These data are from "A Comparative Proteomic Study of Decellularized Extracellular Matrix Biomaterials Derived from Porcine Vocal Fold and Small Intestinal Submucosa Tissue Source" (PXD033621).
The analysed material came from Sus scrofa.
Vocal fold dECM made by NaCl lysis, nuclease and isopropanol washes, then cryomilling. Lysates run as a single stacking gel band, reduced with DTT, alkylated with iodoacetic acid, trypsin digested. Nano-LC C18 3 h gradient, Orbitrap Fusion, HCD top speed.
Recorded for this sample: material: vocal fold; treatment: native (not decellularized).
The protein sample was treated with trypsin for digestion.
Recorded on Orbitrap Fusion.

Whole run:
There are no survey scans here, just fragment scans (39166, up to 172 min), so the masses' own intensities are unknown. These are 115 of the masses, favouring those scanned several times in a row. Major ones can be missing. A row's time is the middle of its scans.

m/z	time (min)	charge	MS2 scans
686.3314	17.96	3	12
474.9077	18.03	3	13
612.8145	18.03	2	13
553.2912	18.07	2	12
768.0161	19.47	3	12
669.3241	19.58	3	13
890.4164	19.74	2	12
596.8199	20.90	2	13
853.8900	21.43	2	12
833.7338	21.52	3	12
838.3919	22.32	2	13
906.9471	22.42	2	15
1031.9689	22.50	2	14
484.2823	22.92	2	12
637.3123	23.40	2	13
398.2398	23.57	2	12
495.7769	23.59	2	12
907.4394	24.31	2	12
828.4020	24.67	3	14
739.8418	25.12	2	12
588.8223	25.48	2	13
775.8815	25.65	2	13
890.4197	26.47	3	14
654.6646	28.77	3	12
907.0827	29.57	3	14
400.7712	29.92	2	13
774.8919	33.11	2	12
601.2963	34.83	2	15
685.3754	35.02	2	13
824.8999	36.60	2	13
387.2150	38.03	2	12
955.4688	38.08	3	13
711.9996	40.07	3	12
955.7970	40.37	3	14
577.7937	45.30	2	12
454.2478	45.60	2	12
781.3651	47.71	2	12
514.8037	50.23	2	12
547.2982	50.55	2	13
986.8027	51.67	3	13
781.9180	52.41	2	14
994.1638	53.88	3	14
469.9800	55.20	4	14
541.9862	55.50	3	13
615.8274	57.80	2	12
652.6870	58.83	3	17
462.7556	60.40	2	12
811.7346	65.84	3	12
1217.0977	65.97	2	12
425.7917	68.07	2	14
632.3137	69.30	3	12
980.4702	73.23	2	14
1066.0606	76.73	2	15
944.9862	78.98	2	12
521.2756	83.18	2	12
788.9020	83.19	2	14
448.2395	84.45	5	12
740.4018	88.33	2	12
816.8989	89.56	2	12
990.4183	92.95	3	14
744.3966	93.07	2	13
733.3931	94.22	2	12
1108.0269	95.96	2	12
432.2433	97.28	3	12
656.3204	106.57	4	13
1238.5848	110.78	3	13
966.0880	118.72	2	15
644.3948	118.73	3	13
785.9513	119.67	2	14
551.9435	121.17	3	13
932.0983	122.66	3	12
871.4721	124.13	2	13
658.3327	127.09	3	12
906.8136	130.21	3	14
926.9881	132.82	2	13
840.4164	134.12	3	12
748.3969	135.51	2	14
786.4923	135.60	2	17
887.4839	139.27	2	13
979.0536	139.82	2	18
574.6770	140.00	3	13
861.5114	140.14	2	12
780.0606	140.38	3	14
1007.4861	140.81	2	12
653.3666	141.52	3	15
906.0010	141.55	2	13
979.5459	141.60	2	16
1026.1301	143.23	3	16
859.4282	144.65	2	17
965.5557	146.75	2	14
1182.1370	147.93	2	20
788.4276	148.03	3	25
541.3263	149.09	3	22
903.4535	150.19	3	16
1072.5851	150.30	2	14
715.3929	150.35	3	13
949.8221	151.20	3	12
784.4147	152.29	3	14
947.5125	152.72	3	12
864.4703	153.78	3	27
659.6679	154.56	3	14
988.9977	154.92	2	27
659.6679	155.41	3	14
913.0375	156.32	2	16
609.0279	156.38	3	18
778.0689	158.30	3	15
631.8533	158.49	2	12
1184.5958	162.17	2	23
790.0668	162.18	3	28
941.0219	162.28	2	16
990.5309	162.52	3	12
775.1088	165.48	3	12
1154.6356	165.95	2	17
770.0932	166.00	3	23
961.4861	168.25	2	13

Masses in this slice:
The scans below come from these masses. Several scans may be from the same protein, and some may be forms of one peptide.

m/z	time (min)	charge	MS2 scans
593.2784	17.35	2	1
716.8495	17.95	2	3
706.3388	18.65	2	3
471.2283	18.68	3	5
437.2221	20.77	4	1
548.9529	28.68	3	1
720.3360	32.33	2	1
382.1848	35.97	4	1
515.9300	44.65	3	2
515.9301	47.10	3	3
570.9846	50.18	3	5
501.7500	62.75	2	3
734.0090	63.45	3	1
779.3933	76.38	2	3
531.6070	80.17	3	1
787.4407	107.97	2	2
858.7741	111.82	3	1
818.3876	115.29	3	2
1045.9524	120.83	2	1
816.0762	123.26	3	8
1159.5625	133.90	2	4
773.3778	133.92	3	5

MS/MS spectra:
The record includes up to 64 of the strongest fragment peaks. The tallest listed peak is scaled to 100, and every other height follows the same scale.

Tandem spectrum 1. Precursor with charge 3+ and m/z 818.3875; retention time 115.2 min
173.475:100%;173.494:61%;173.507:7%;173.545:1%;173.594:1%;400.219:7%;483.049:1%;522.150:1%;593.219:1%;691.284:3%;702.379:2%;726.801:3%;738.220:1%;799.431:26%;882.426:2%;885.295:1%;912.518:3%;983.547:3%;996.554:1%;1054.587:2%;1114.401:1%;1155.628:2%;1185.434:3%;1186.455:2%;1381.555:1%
Fragment annotation: 702.379 [y6], 799.431 [y7 +P], 400.219 [y7^2], 912.518 [y8 +L], 983.547 [y9 +A], 1054.587 [y10 +A], 1155.628 [y11 +T], 522.150 [b5], 738.220 [b7 +SE], 885.295 [b8 +F], 1114.401 [b10 +TQ], 1185.434 [b11 +A], 1381.555 [b13-18]
Call: ASC[+58.0055]SDSEFTQALTAALPPESLTR (99%)
Source protein: MICOS complex subunit MIC60 (A0A8D0PL91)

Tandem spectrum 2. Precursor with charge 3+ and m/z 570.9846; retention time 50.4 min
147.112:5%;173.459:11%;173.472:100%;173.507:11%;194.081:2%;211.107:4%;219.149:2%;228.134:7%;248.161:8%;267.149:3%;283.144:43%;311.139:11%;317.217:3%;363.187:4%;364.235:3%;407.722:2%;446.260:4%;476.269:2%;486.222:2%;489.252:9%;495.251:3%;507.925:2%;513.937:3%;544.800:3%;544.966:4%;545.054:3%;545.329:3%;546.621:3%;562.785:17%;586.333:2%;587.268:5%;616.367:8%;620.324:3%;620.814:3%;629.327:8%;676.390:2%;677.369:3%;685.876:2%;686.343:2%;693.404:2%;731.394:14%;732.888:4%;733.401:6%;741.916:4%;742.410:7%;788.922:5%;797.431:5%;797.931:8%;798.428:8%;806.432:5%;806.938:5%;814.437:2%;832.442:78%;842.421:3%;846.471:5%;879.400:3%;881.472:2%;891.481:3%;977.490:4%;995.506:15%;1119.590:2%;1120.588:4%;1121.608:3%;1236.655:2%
Fragment annotation: 147.112 [y1 +K], 248.161 [y2 +T], 363.187 [y3 +N[+0.9840]], 476.269 [y4 +I], 676.390 [y6 +SL], 891.481 [y8 +NT], 1120.588 [y10 +TQ], 629.327 [y11^2 +H], 685.876 [y12^2 +L], 742.410 [y13^2 +L], 806.432 [y14^2 +Q], 228.134 [b2 +VQ], 620.324 [y11-18^2], 620.814 [y11-17^2], 733.401 [y13-18^2], 797.431 [y14-18^2], 797.931 [y14-17^2], 211.107 [b2-17], 798.428 [y14-17^2 iso1], 806.938 [y14^2 iso1]
Call: VQLLHTQNTSLIN[+0.9840]TK (99%)
Source protein: Myosin-1 (MYH1, Q9TV61) (or a close relative)

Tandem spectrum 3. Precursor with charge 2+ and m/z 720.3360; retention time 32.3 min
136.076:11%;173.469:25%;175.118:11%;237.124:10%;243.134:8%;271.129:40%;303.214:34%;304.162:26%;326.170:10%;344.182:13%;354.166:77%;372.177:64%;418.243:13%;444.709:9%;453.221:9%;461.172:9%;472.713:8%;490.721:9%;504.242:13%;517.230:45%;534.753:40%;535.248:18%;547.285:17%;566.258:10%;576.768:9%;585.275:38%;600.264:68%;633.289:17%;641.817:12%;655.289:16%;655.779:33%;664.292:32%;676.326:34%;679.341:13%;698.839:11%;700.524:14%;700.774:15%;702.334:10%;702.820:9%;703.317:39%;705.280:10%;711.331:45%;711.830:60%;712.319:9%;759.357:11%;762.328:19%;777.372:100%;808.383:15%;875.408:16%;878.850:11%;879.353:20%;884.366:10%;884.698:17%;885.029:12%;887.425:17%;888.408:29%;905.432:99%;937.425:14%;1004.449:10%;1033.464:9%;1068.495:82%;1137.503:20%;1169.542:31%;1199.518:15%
Fragment annotation: 303.214 [y2 +RK], 418.243 [y3 +D], 547.285 [y4 +E], 676.326 [y5 +E], 777.372 [y6 +T], 905.432 [y7 +Q], 453.221 [y7^2], 1068.495 [y8 +Y], 534.753 [y8^2], 1169.542 [y9 +T], 585.275 [y9^2], 641.817 [y10^2 +L], 271.129 [b2 +[+27.9949]-EL], 372.177 [b3 +T], 759.357 [y6-18], 887.425 [y7-18], 888.408 [y7-17], 444.709 [y7-17^2], 576.768 [y9-17^2], 354.166 [b3-18], 517.230 [b4-18], 243.134 [a2], 344.182 [a3], 711.331 [p-18^2], 711.830 [p-17^2], 136.076 [immonium Y]
Call: [+27.9949]-ELTYQTEEDRK (90%)
Source protein: Myosin-1 (MYH1, Q9TV61) (or a close relative)

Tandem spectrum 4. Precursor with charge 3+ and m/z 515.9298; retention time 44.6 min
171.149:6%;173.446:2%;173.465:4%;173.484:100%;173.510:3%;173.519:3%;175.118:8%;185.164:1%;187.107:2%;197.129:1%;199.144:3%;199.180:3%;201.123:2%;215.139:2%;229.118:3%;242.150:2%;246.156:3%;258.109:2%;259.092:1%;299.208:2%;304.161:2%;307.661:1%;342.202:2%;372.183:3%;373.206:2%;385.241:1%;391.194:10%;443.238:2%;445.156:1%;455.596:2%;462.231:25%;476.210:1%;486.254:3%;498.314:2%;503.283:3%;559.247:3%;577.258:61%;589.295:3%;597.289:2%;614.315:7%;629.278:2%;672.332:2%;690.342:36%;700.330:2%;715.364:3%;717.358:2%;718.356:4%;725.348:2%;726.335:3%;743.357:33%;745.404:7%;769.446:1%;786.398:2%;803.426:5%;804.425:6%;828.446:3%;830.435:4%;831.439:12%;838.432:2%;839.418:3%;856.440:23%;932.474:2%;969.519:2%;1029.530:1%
Fragment annotation: 175.118 [y1 +R], 304.161 [y2 +E], 391.194 [y3 +S], 462.231 [y4 +A], 577.258 [y5 +D], 690.342 [y6 +L], 803.426 [y7 +L], 932.474 [y8 +E], 486.254 [b4], 614.315 [b5 +Q], 307.661 [b5^2], 743.357 [b6 +E], 372.183 [b6^2], 856.440 [b7 +L], 969.519 [b8 +L], 559.247 [y5-18], 672.332 [y6-18], 786.398 [y7-17], 597.289 [b5-17], 725.348 [b6-18], 726.335 [b6-17], 838.432 [b7-18], 839.418 [b7-17], 715.364 [a6], 828.446 [a7], 201.123 [internal-LD-28], 229.118 [internal-LD], 258.109 [internal-EQ], 342.202 [internal-LLD]
Call: K[+58.0055]VAEQELLDASER (70%)
Source protein: Myosin-1 (MYH1, Q9TV61) (or a close relative), if the peptide is right

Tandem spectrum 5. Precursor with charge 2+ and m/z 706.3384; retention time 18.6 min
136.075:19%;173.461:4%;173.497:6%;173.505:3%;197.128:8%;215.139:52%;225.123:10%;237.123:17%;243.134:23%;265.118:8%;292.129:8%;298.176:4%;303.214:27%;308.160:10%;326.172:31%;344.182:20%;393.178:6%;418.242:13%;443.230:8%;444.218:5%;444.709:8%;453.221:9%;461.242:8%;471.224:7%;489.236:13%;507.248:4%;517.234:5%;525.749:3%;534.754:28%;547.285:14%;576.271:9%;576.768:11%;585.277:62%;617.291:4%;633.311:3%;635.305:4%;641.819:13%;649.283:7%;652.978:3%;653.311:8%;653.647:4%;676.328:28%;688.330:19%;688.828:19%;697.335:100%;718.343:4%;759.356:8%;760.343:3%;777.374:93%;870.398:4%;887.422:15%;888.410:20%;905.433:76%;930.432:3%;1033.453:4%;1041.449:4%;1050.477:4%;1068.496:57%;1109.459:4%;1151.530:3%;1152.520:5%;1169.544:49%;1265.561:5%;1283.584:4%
Against scan 3, the neutral mass is about 28.00 Da lighter. Shared peaks include that scan's y6, y7, y7^2, y8, y8^2, y9, y9^2 and y10^2. Moved by the same mass: that scan's b2 to 243.134, b3 to 344.182.
Fragment annotation: 303.214 [y2 +RK], 418.242 [y3 +D], 547.285 [y4 +E], 676.328 [y5 +E], 777.374 [y6 +T], 905.433 [y7 +Q], 453.221 [y7^2], 1068.496 [y8 +Y], 534.754 [y8^2], 1169.544 [y9 +T], 585.277 [y9^2], 641.819 [y10^2 +L], 243.134 [b2 +EL], 344.182 [b3 +T], 507.248 [b4 +Y], 635.305 [b5 +Q], 1109.459 [b9], 1265.561 [b10 +R], 760.343 [y6-17], 887.422 [y7-18], 888.410 [y7-17], 444.218 [y7-18^2], 444.709 [y7-17^2], 1050.477 [y8-18], 525.749 [y8-18^2], 1151.530 [y9-18], 1152.520 [y9-17], 576.271 [y9-18^2], 576.768 [y9-17^2], 633.311 [y10-17^2], 225.123 [b2-18], 326.172 [b3-18], 489.236 [b4-18], 617.291 [b5-18], 718.343 [b6-18], 215.139 [a2], 697.335 [p-18^2], 237.123 [internal-TY-28], 265.118 [internal-TY], 292.129 [internal-YQ], 393.178 [internal-TYQ], 136.075 [immonium Y]
Call: ELTYQTEEDRK (99%)
Source protein: Myosin-1 (MYH1, Q9TV61) (or a close relative)

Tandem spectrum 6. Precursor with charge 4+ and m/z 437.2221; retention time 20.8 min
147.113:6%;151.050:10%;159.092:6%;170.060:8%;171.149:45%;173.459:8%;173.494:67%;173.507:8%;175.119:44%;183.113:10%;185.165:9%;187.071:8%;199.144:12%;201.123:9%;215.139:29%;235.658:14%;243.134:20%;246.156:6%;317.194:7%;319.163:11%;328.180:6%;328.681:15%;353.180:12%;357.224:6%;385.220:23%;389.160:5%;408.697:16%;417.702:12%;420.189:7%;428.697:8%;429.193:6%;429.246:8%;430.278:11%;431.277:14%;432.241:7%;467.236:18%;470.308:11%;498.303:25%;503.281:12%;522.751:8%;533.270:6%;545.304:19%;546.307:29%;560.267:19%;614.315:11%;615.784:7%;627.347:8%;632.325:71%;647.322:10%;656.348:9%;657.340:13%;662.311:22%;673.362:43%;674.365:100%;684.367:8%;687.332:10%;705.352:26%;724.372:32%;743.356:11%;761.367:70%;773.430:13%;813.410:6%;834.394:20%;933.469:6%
Fragment annotation: 175.119 [y1 +R], 705.352 [y5], 353.180 [y5^2], 834.394 [y6 +E], 417.702 [y6^2], 933.469 [y7 +V], 467.236 [y7^2], 560.267 [y9^2 +GE], 385.220 [b3 +VRE], 498.303 [b4 +L], 627.347 [b5 +E], 684.367 [b6 +G], 813.410 [b7 +E], 408.697 [y6-18^2], 522.751 [y8-18^2], 615.784 [y10-18^2], 357.224 [a3], 470.308 [a4]
Call: VRELEGEVESEQK[+58.0055]R (50%)
Source protein: Myosin-1 (MYH1, Q9TV61) (or a close relative), if the peptide is right

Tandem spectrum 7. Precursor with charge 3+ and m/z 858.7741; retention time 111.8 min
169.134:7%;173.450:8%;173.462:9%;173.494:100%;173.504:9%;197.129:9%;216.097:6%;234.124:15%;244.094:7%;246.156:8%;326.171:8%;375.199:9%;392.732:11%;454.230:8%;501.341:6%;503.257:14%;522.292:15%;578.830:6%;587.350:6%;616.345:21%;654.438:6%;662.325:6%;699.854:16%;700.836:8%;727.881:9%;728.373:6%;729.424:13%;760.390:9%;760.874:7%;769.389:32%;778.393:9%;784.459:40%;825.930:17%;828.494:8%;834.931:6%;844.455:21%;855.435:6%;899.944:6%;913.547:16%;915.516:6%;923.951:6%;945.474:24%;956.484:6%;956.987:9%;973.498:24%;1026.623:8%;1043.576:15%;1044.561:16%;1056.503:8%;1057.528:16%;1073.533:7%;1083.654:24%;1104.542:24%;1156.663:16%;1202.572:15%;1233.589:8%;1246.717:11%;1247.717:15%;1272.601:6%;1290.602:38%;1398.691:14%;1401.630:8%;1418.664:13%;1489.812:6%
Fragment annotation: 246.156 [y2 +AR], 375.199 [y3 +E], 503.257 [y4 +Q], 616.345 [y5 +I], 729.424 [y6 +I], 844.455 [y7 +D], 973.498 [y8 +E], 1104.542 [y9 +M], 1233.589 [y10 +E], 1290.602 [y11 +G], 1418.664 [y12 +Q], 828.494 [b7], 915.516 [b8 +S], 1043.576 [b9 +Q], 522.292 [b9^2], 1156.663 [b10 +I], 578.830 [b10^2], 956.484 [y8-17], 1272.601 [y11-18], 1401.630 [y12-17], 700.836 [y12-18^2]
Call: KKLETDISQIQGEMEDIIQEAR (99%)
Source protein: Myosin-1 (MYH1, Q9TV61)

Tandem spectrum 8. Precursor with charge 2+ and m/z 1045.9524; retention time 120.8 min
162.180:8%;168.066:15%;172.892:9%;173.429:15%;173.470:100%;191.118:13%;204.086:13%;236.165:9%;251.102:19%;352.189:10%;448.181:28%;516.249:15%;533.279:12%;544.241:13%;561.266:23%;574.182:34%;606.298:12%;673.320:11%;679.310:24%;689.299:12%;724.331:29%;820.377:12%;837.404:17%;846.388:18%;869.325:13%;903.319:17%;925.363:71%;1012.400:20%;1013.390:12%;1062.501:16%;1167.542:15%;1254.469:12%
Fragment annotation: 352.189 [y3 +YGL], 925.363 [y8], 1012.400 [y9 +S], 448.181 [b4], 561.266 [b5 +L], 724.331 [b6 +Y], 837.404 [b7 +L], 544.241 [b5-17], 820.377 [b7-17], 1062.501 [b9-17], 191.118 [a2], 574.182 [internal-PEAC[+58.0055]D]
Call: AFNDLYLQNSPEAC[+58.0055]DYGL (90%)
Source protein: Glutathione S-transferase omega-1 (GSTO1, Q9N1F5)

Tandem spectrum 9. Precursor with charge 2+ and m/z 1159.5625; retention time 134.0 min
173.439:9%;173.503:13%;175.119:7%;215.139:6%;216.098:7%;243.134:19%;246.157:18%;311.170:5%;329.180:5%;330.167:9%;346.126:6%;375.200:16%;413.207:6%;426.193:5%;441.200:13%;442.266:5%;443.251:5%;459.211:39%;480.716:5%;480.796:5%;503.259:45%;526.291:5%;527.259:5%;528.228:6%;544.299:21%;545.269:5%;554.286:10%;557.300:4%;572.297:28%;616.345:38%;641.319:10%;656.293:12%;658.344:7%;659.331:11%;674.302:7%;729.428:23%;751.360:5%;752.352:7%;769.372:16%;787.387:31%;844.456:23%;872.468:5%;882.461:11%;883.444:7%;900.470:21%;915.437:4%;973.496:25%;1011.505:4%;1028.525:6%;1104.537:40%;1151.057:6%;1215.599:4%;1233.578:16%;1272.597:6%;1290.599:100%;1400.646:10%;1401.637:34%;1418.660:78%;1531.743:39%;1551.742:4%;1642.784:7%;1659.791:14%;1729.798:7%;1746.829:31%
Compared with scan 7, this peptide measures about 256.19 Da lighter. Shared peaks include that scan's y5, y6, y7, y8, y9, y10, y11 and y12. Moved by the same mass: scan 7's b7 to 572.297 (b5 here), b8 to 659.331 (b6 here), b9 to 787.387 (b7 here), b10 to 900.470 (b8 here).
Fragment annotation: 175.119 [y1 +R], 246.157 [y2 +A], 375.200 [y3 +E], 503.259 [y4 +Q], 616.345 [y5 +I], 729.428 [y6 +I], 844.456 [y7 +D], 973.496 [y8 +E], 1104.537 [y9 +M], 1233.578 [y10 +E], 1290.599 [y11 +G], 1418.660 [y12 +Q], 1531.743 [y13 +I], 1659.791 [y14 +Q], 1746.829 [y15 +S], 243.134 [b2 +LE], 459.211 [b4 +TD], 572.297 [b5 +I], 659.331 [b6 +S], 787.387 [b7 +Q], 900.470 [b8 +I], 1028.525 [b9 +Q], 1272.597 [y11-18], 1400.646 [y12-18], 1401.637 [y12-17], 1642.784 [y14-17], 1729.798 [y15-17], 441.200 [b4-18], 554.286 [b5-18], 641.319 [b6-18], 769.372 [b7-18], 882.461 [b8-18], 883.444 [b8-17], 1011.505 [b9-17], 215.139 [a2], 544.299 [a5], 1151.057 [p-17^2], 216.098 [internal-SQ], 311.170 [internal-ISQ-18], 329.180 [internal-ISQ], 330.167 [internal-TDI], 346.126 [internal-ETD], 442.266 [internal-ISQI]
Call: LETDISQIQGEMEDIIQEAR (99%)
Source protein: Myosin-1 (MYH1, Q9TV61)

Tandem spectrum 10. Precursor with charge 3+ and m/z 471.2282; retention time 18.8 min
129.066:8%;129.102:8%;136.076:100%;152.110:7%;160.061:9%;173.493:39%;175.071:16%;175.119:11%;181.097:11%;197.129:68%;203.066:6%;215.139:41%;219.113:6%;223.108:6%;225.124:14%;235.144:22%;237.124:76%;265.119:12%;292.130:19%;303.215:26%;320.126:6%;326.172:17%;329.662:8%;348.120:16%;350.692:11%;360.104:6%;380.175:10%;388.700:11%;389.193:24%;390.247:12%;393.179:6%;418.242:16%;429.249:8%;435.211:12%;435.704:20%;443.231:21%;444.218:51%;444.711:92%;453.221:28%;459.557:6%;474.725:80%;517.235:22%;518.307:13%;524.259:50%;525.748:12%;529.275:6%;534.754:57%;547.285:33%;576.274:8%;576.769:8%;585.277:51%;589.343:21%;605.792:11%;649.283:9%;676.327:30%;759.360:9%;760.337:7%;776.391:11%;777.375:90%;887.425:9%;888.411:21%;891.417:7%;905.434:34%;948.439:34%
The same neutral mass as scan 5, in a different charge state and at about the same time. Recurring here: that scan's y3, y4, y5, y6, y7, y7^2, y8^2 and y9^2.
Fragment annotation: 303.215 [y2 +RK], 152.110 [y2^2], 418.242 [y3 +D], 547.285 [y4 +E], 676.327 [y5 +E], 777.375 [y6 +T], 389.193 [y6^2], 905.434 [y7 +Q], 453.221 [y7^2], 534.754 [y8^2 +Y], 585.277 [y9^2 +T], 129.102 [y1-18], 529.275 [y4-18], 329.662 [y5-18^2], 759.360 [y6-18], 887.425 [y7-18], 888.411 [y7-17], 444.218 [y7-18^2], 444.711 [y7-17^2], 525.748 [y8-18^2], 576.274 [y9-18^2], 576.769 [y9-17^2], 225.124 [b2-18], 326.172 [b3-18], 215.139 [a2], 237.124 [internal-TY-28], 265.119 [internal-TY], 292.130 [internal-YQ], 393.179 [internal-TYQ], 136.076 [immonium Y]
Call: ELTYQTEEDRK (99%)
Source protein: Myosin-1 (MYH1, Q9TV61) (or a close relative)

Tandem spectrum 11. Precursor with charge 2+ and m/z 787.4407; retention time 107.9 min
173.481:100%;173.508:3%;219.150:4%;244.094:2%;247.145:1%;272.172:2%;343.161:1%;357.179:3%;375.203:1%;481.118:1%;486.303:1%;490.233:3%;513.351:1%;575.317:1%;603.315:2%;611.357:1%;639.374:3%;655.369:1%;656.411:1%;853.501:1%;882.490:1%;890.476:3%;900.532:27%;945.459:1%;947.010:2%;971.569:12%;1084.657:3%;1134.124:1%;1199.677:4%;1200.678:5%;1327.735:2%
Fragment annotation: 272.172 [y2 +PR], 486.303 [y4 +TL], 656.411 [y6 +AV], 900.532 [y8 +PF], 971.569 [y9 +A], 1084.657 [y10 +L], 1199.677 [y11 +D], 1327.735 [y12 +Q], 247.145 [b2 +FV], 375.203 [b3 +Q], 490.233 [b4 +D], 603.315 [b5 +L], 655.369 [y12-18^2], 219.150 [a2], 575.317 [a5], 343.161 [internal-VQD], 357.179 [internal-QDL], 1200.678 [y11 iso1]
Call: FVQDLAPFAVTLPR (99%)
Source protein: Angiotensinogen (A0A8D0SIG4)

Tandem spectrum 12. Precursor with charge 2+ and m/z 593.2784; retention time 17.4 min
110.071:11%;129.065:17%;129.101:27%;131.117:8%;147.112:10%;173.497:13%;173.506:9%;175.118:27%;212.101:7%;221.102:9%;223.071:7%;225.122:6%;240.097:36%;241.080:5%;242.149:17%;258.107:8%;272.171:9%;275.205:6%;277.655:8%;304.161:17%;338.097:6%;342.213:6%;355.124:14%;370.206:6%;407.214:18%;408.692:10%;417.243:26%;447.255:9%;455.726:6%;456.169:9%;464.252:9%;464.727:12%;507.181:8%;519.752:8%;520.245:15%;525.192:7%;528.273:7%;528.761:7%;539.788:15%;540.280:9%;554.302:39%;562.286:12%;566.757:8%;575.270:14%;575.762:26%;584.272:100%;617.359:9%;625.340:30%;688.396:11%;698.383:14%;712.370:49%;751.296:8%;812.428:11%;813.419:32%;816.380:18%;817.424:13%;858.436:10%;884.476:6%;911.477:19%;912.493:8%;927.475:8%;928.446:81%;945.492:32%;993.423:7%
Fragment annotation: 175.118 [y1 +R], 304.161 [y2 +E], 417.243 [y3 +L], 554.302 [y4 +H], 625.340 [y5 +A], 712.370 [y6 +S], 813.419 [y7 +T], 407.214 [y7^2], 928.446 [y8 +D], 464.727 [y8^2], 258.107 [b2 +EQ], 455.726 [y8-18^2], 519.752 [y9-18^2], 520.245 [y9-17^2], 240.097 [b2-18], 241.080 [b2-17], 355.124 [b3-18], 456.169 [b4-18], 751.296 [b7-18], 993.423 [b9-18], 584.272 [p-18^2], 110.071 [immonium H]
Call: EQDTSAHLER (99%)
Source protein: Myosin-1 (MYH1, Q9TV61) (or a close relative)

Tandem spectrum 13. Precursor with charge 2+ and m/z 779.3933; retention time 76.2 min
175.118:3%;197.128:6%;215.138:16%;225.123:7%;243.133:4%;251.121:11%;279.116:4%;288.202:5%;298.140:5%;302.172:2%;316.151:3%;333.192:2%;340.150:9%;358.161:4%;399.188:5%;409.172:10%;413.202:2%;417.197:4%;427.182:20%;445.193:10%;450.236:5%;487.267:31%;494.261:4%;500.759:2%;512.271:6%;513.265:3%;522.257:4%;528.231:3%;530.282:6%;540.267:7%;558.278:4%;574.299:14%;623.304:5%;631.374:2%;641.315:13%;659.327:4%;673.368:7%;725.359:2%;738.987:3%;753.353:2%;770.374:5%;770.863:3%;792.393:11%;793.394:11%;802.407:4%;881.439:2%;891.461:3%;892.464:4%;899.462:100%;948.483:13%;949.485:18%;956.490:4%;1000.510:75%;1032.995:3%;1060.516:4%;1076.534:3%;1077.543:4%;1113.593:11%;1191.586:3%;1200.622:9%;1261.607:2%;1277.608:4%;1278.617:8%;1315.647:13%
Fragment annotation: 333.192 [y2 +WK], 487.267 [y4 +PG], 574.299 [y5 +S], 673.368 [y6 +V], 802.407 [y7 +E], 899.462 [y8 +P], 450.236 [y8^2], 1000.510 [y9 +T], 500.759 [y9^2], 1113.593 [y10 +I], 1200.622 [y11 +S], 1315.647 [y12 +D], 243.133 [b2 +EL], 358.161 [b3 +D], 445.193 [b4 +S], 558.278 [b5 +I], 659.327 [b6 +T], 225.123 [b2-18], 340.150 [b3-18], 427.182 [b4-18], 540.267 [b5-18], 641.315 [b6-18], 215.138 [a2], 417.197 [a4], 530.282 [a5], 298.140 [internal-LDS-18], 302.172 [internal-SIT], 316.151 [internal-LDS], 413.202 [internal-PEVS]
Call: ELDSITPEVSPGWK (99%)
Source protein: MICOS complex subunit MIC60 (A0A8D0PL91)
Another precursor seems to contribute: MFSNQGVC[+58.0055]TLEIR [z=2] - 175.118 [y1], 279.116 [b2], 288.202 [y2], 631.374 [y5], 792.393 [y6], 891.461 [y7], 948.483 [y8], 1076.534 [y9], 1277.608 [y11]

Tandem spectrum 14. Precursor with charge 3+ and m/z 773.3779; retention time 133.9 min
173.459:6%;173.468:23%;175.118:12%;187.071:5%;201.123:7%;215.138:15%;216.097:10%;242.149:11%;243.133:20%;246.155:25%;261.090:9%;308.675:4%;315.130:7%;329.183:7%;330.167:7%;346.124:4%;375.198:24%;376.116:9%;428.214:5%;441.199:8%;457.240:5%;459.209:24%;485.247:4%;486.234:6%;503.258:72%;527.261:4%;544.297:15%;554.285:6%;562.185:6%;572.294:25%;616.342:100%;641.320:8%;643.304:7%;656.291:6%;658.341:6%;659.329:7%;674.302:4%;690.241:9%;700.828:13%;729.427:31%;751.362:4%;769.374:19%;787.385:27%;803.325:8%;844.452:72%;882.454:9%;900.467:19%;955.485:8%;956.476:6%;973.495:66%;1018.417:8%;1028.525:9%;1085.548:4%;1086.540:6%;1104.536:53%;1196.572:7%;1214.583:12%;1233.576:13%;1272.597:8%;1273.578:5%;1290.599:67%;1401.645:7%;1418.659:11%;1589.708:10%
The same neutral mass as scan 9, in a different charge state and at about the same time. The peaks in common include that scan's y5, y6, y7, y8, y9, y10, y11 and y12.
Fragment annotation: 175.118 [y1 +R], 246.155 [y2 +A], 375.198 [y3 +E], 503.258 [y4 +Q], 616.342 [y5 +I], 308.675 [y5^2], 729.427 [y6 +I], 844.452 [y7 +D], 973.495 [y8 +E], 1104.536 [y9 +M], 1233.576 [y10 +E], 1290.599 [y11 +G], 1418.659 [y12 +Q], 243.133 [b2 +LE], 459.209 [b4 +TD], 572.294 [b5 +I], 659.329 [b6 +S], 787.385 [b7 +Q], 900.467 [b8 +I], 1028.525 [b9 +Q], 1085.548 [b10 +G], 1214.583 [b11 +E], 1589.708 [b14 +MED], 485.247 [y4-18], 486.234 [y4-17], 955.485 [y8-18], 956.476 [y8-17], 1272.597 [y11-18], 1273.578 [y11-17], 1401.645 [y12-17], 700.828 [y12-18^2], 441.199 [b4-18], 554.285 [b5-18], 641.320 [b6-18], 769.374 [b7-18], 882.454 [b8-18], 1196.572 [b11-18], 215.138 [a2], 544.297 [a5], 187.071 [internal-GE], 201.123 [internal-IS], 216.097 [internal-SQ], 242.149 [internal-QI], 261.090 [internal-EM], 315.130 [internal-QGE], 329.183 [internal-ISQ], 330.167 [internal-TDI], 346.124 [internal-ETD], 376.116 [internal-MED], 428.214 [internal-IQGE], 457.240 [internal-SQIQ]
Call: LETDISQIQGEMEDIIQEAR (99%)
Source protein: Myosin-1 (MYH1, Q9TV61)

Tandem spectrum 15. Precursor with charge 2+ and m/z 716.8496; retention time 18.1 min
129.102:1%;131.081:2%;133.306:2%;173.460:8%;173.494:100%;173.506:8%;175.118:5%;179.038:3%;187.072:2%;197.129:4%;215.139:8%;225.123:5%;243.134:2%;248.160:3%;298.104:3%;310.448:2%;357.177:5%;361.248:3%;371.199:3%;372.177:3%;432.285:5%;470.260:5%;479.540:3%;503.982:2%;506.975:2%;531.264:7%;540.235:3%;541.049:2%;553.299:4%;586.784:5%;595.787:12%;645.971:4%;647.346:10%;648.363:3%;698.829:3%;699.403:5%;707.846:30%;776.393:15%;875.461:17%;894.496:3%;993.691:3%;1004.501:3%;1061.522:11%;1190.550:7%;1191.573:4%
Fragment annotation: 175.118 [y1 +R], 647.346 [y5], 776.393 [y6 +E], 875.461 [y7 +V], 1004.501 [y8 +E], 1061.522 [y9 +G], 531.264 [y9^2], 1190.550 [y10 +E], 595.787 [y10^2], 243.134 [b2 +EL], 372.177 [b3 +E], 586.784 [y10-18^2], 225.123 [b2-18], 540.235 [b5-18], 215.139 [a2], 707.846 [p-18^2], 187.072 [internal-EG]
Call: ELEGEVESEQKR (99%)
Source protein: Myosin-1 (MYH1, Q9TV61) (or a close relative)

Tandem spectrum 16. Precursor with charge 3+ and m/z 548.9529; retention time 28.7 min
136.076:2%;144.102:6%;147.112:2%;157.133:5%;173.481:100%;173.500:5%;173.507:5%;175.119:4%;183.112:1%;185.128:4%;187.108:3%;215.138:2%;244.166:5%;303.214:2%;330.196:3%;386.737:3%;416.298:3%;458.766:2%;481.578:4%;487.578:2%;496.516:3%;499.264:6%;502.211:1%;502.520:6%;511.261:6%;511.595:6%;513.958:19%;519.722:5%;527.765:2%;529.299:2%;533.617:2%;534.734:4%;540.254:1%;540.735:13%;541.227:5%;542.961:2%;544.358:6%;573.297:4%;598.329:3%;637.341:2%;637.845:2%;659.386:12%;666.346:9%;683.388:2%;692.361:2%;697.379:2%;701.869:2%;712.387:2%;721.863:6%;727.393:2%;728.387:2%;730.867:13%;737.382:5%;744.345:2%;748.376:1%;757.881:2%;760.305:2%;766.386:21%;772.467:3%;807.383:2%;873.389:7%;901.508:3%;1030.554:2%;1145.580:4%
Fragment annotation: 175.119 [y1 +R], 303.214 [y2 +K], 416.298 [y3 +L], 544.358 [y4 +Q], 659.386 [y5 +D], 330.196 [y5^2], 772.467 [y6 +I], 386.737 [y6^2], 901.508 [y7 +E], 1030.554 [y8 +E], 1145.580 [y9 +D], 573.297 [y9^2], 666.346 [y10^2 +K[+58.0055]], 730.867 [y11^2 +E], 487.578 [y11^3], 766.386 [y12^2 +A], 511.261 [y12^3], 185.128 [b2 +IA], 744.345 [b6], 873.389 [b7 +E], 721.863 [y11-18^2], 757.881 [y12-17^2], 157.133 [a2], 502.211 [internal-AEK[+58.0055]D], 511.595 [y12^3 iso1]
Call: IAEK[+58.0055]DEEIDQLKR (75%)
Source protein: Myosin-1 (MYH1, Q9TV61) (or a close relative), if the peptide is right

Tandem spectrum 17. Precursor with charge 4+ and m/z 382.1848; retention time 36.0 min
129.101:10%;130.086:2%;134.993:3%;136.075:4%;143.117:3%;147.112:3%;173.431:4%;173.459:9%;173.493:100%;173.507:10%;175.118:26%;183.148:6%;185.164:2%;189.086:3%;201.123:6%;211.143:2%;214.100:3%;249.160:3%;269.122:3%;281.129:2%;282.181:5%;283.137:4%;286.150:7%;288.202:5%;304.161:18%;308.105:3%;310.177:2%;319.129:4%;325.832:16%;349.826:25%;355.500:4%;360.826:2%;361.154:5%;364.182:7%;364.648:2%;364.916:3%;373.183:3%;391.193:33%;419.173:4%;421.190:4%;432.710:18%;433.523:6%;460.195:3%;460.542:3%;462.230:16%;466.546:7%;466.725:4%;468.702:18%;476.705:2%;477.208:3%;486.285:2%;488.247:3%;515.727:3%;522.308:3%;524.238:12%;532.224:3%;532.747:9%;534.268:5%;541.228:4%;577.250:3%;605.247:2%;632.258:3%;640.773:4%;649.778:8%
Fragment annotation: 175.118 [y1 +R], 304.161 [y2 +E], 391.193 [y3 +S], 462.230 [y4 +A], 308.105 [y5^2 +D[+37.9469]], 364.648 [y6^2 +L], 421.190 [y7^2 +L], 649.778 [y11^2], 532.747 [b9^2], 286.150 [y2-18], 373.183 [y3-18], 476.705 [y8-18^2], 541.228 [y9-17^2], 640.773 [y11-18^2], 211.143 [b2-17], 282.181 [b3-17], 524.238 [b9-17^2], 477.208 [y8-18^2 iso1]
Call: KVAEQELLDASER + a calcium ion in place of two protons (+37.947 Da) (site open) (90%)
Source protein: Myosin-1 (MYH1, Q9TV61) (or a close relative)

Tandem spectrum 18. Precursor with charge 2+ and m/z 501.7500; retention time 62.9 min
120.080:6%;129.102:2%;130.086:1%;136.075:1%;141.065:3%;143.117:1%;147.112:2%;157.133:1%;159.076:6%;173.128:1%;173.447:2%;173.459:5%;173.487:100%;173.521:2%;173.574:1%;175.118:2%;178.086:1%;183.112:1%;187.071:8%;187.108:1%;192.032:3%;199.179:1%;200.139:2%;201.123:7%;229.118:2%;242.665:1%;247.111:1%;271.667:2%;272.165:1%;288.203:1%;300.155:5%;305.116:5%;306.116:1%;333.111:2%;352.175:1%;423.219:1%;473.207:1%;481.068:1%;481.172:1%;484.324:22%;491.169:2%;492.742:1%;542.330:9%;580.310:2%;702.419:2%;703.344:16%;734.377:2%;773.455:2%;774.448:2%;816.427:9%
Fragment annotation: 147.112 [y1 +K], 703.344 [y7], 352.175 [y7^2], 816.427 [y8 +I], 187.071 [b2 +EG], 300.155 [b3 +I], 129.102 [y1-18], 130.086 [y1-17], 159.076 [a2], 492.742 [p-18^2]
Call: EGIPGM[+15.9949]PGTK (30%)
Source protein: Collagen alpha-1(IX) chain (COL9A1, A0A8D0XSJ2), if the peptide is right

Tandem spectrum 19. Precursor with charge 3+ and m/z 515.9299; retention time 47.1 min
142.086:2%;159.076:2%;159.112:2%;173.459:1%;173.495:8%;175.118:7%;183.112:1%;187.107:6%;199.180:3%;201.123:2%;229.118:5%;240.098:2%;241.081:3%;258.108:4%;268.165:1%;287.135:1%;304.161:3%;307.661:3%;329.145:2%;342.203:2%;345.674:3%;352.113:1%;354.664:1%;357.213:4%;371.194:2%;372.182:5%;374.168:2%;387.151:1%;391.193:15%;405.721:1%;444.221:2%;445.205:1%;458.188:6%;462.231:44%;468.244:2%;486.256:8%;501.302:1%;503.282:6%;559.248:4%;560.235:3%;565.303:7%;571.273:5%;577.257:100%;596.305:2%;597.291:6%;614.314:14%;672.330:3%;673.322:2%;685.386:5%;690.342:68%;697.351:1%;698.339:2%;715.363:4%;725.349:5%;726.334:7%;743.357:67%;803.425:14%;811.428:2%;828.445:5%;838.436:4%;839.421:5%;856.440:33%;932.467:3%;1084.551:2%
Against scan 17, this peptide measures about 20.06 Da heavier. Shared peaks include that scan's y1, y2, y3 and y4.
Fragment annotation: 175.118 [y1 +R], 304.161 [y2 +E], 391.193 [y3 +S], 462.231 [y4 +A], 577.257 [y5 +D], 690.342 [y6 +L], 345.674 [y6^2], 803.425 [y7 +L], 932.467 [y8 +E], 357.213 [b3 +K[+58.0055]VA], 486.256 [b4 +E], 614.314 [b5 +Q], 307.661 [b5^2], 743.357 [b6 +E], 372.182 [b6^2], 856.440 [b7 +L], 1084.551 [b9 +LD], 287.135 [y2-17], 374.168 [y3-17], 444.221 [y4-18], 445.205 [y4-17], 559.248 [y5-18], 560.235 [y5-17], 672.330 [y6-18], 268.165 [b2-18], 468.244 [b4-18], 596.305 [b5-18], 597.291 [b5-17], 725.349 [b6-18], 726.334 [b6-17], 838.436 [b7-18], 839.421 [b7-17], 159.112 [a1], 715.363 [a6], 828.445 [a7], 159.076 [internal-AS], 201.123 [internal-LD-28], 229.118 [internal-LD], 240.098 [internal-EQ-18], 258.108 [internal-EQ], 329.145 [internal-AEQ], 342.203 [internal-LLD], 371.194 [internal-QEL], 387.151 [internal-EQE], 458.188 [internal-AEQE]
Call: K[+58.0055]VAEQELLDASER (75%)
Source protein: Myosin-1 (MYH1, Q9TV61) (or a close relative), if the peptide is right

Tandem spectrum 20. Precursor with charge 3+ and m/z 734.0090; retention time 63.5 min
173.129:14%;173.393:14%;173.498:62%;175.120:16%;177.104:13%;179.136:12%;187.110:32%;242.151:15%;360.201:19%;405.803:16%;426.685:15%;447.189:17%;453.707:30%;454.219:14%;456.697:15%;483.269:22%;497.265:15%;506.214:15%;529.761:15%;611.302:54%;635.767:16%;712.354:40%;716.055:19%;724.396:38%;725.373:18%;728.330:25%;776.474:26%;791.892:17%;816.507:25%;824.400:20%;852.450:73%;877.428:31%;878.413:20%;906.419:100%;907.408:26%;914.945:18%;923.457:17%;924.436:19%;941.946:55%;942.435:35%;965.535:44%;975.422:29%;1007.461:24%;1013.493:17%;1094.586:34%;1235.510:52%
Fragment annotation: 175.120 [y1 +R], 360.201 [y3 +AN], 497.265 [y4 +H], 611.302 [y5 +N], 724.396 [y6 +L], 852.450 [y7 +Q], 965.535 [y8 +I], 483.269 [y8^2], 1094.586 [y9 +E], 877.428 [y15^2], 941.946 [y16^2 +E], 1007.461 [y17^2 +M], 447.189 [b3 +K[+58.0055]ME], 975.422 [b8], 1235.510 [b10 +ME], 728.330 [p-17^3], 242.151 [internal-IQ]
Call: K[+58.0055]MEGDLNEMEIQLNHANR (75%)
Source protein: Myosin-1 (MYH1, Q9TV61) (or a close relative), if the peptide is right

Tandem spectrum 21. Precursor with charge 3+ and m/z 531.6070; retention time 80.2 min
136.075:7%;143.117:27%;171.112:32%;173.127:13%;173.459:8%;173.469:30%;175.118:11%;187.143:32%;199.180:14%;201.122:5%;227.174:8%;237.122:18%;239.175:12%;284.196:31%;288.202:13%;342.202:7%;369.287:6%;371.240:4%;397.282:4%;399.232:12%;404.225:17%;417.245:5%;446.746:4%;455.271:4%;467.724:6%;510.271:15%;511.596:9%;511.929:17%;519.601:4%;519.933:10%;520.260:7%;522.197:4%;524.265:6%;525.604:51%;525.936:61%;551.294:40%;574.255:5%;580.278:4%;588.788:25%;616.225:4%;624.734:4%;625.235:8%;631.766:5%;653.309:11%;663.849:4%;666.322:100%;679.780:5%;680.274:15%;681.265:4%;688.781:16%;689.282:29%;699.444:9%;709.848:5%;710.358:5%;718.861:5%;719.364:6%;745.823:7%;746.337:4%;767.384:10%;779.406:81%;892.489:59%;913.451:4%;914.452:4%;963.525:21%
Fragment annotation: no assignments
Call: not identified

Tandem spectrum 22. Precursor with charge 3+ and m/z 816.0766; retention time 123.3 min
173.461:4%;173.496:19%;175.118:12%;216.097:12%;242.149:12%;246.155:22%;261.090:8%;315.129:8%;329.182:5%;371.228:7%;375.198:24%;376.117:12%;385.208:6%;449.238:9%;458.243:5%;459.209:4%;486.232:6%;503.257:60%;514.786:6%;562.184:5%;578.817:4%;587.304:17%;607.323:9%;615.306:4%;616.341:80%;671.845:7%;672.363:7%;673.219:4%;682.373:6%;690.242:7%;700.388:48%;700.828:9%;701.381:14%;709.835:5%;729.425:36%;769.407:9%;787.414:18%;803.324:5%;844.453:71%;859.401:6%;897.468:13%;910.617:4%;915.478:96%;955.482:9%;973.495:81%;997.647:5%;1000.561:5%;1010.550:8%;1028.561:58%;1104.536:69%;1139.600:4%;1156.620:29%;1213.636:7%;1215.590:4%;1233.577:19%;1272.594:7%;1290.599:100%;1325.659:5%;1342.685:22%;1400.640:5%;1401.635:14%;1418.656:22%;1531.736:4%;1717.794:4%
Compared with scan 7, the neutral mass is about 128.09 Da lighter. Shared peaks include scan 7's y5, y6, y7, y8, y9, y10, y11 and y12. Moved by the same mass, divided by the ion's charge: that scan's b7 to 700.388 (b6 here), b8 to 787.414 (b7 here), b9 to 915.478 (b8 here), b9^2 to 458.243 (b8^2 here), b10 to 1028.561 (b9 here).
Fragment annotation: 175.118 [y1 +R], 246.155 [y2 +A], 375.198 [y3 +E], 503.257 [y4 +Q], 616.341 [y5 +I], 729.425 [y6 +I], 844.453 [y7 +D], 973.495 [y8 +E], 1104.536 [y9 +M], 1233.577 [y10 +E], 1290.599 [y11 +G], 1418.656 [y12 +Q], 709.835 [y12^2], 1531.736 [y13 +I], 371.228 [b3 +KLE], 587.304 [b5 +TD], 700.388 [b6 +I], 787.414 [b7 +S], 915.478 [b8 +Q], 458.243 [b8^2], 1028.561 [b9 +I], 514.786 [b9^2], 1156.620 [b10 +Q], 578.817 [b10^2], 1213.636 [b11 +G], 607.323 [b11^2], 1342.685 [b12 +E], 671.845 [b12^2], 1717.794 [b15 +MED], 859.401 [b15^2], 486.232 [y4-17], 955.482 [y8-18], 1272.594 [y11-18], 1400.640 [y12-18], 1401.635 [y12-17], 700.828 [y12-18^2], 682.373 [b6-18], 769.407 [b7-18], 385.208 [b7-18^2], 897.468 [b8-18], 449.238 [b8-18^2], 1010.550 [b9-18], 1139.600 [b10-17], 1325.659 [b12-17], 1000.561 [a9], 216.097 [internal-SQ], 242.149 [internal-QI], 261.090 [internal-EM], 315.129 [internal-QGE], 329.182 [internal-ISQ], 376.117 [internal-MED], 459.209 [internal-LETD]
Call: KLETDISQIQGEMEDIIQEAR (99%)
Source protein: Myosin-1 (MYH1, Q9TV61)

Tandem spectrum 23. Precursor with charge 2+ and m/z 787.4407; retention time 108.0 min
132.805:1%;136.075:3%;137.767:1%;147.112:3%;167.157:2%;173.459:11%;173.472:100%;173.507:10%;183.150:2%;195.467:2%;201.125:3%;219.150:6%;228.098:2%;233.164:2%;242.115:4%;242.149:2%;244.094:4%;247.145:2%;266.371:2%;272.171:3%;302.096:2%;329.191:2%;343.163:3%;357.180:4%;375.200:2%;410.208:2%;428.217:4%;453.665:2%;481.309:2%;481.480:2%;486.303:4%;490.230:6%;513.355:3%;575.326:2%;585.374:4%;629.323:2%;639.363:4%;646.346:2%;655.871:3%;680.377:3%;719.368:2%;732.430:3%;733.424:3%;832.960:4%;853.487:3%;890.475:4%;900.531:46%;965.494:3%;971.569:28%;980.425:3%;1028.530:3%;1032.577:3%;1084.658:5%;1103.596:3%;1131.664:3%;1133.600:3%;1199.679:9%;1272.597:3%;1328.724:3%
The same precursor as scan 11 and at about the same time. Recurring here: scan 11's b3, b4, y2, y4, y8, y9, y10 and y11.
Fragment annotation: 272.171 [y2 +PR], 486.303 [y4 +TL], 585.374 [y5 +V], 900.531 [y8 +PFA], 971.569 [y9 +A], 1084.658 [y10 +L], 1199.679 [y11 +D], 247.145 [b2 +FV], 375.200 [b3 +Q], 490.230 [b4 +D], 219.150 [a2], 343.163 [internal-VQD], 357.180 [internal-QDL], 428.217 [internal-QDLA]
Call: FVQDLAPFAVTLPR (99%)
Source protein: Angiotensinogen (A0A8D0SIG4)

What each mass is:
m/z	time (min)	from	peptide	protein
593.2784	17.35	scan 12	EQDTSAHLER	MYH1 (or a close relative)
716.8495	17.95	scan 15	ELEGEVESEQKR	MYH1 (or a close relative)
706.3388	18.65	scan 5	ELTYQTEEDRK	MYH1 (or a close relative)
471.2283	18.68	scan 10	ELTYQTEEDRK	MYH1 (or a close relative)
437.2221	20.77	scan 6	VRELEGEVESEQK[+58.0055]R (only a guess)	MYH1 (or a close relative), if the peptide is right
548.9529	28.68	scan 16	IAEK[+58.0055]DEEIDQLKR (uncertain)	MYH1 (or a close relative), if the peptide is right
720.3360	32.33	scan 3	[+27.9949]-ELTYQTEEDRK	MYH1 (or a close relative)
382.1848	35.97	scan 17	KVAEQELLDASER plus a calcium ion in place of two protons (+37.947 Da), site not determined	MYH1 (or a close relative)
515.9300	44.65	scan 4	K[+58.0055]VAEQELLDASER (uncertain)	MYH1 (or a close relative), if the peptide is right
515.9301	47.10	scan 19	K[+58.0055]VAEQELLDASER (uncertain)	MYH1 (or a close relative), if the peptide is right
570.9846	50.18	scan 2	VQLLHTQNTSLIN[+0.9840]TK	MYH1 (or a close relative)
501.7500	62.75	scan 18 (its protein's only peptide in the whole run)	EGIPGM[+15.9949]PGTK (only a guess)	COL9A1, if the peptide is right (rests on one peptide)
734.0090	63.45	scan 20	K[+58.0055]MEGDLNEMEIQLNHANR (uncertain)	MYH1 (or a close relative), if the peptide is right
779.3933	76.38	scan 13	ELDSITPEVSPGWK	MICOS complex subunit MIC60 (A0A8D0PL91)
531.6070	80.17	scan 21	unassigned	-
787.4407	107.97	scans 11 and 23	FVQDLAPFAVTLPR	Angiotensinogen (A0A8D0SIG4)
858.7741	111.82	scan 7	KKLETDISQIQGEMEDIIQEAR	MYH1
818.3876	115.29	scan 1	ASC[+58.0055]SDSEFTQALTAALPPESLTR	MICOS complex subunit MIC60 (A0A8D0PL91)
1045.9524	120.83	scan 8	AFNDLYLQNSPEAC[+58.0055]DYGL	GSTO1
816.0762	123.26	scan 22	KLETDISQIQGEMEDIIQEAR	MYH1
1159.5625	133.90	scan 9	LETDISQIQGEMEDIIQEAR	MYH1
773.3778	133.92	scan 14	LETDISQIQGEMEDIIQEAR	MYH1

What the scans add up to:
- Scans 1 and 13: 2 peptides of MICOS complex subunit MIC60 (A0A8D0PL91). These scans cover residues 329-342 and 558-580 of its 715 residues.
- Scans 2, 3, 5, 7, 9, 10, 12, 14, 15, 17 and 22: 8 peptides of Myosin-1 (MYH1, Q9TV61). These scans cover residues 1704-1753, 1776-1785, 1825-1836 and 1853-1863 of its 1939 residues. 5 of the peptides could also come from a close relative. Scans 4, 6, 16, 19 and 20 may belong here too.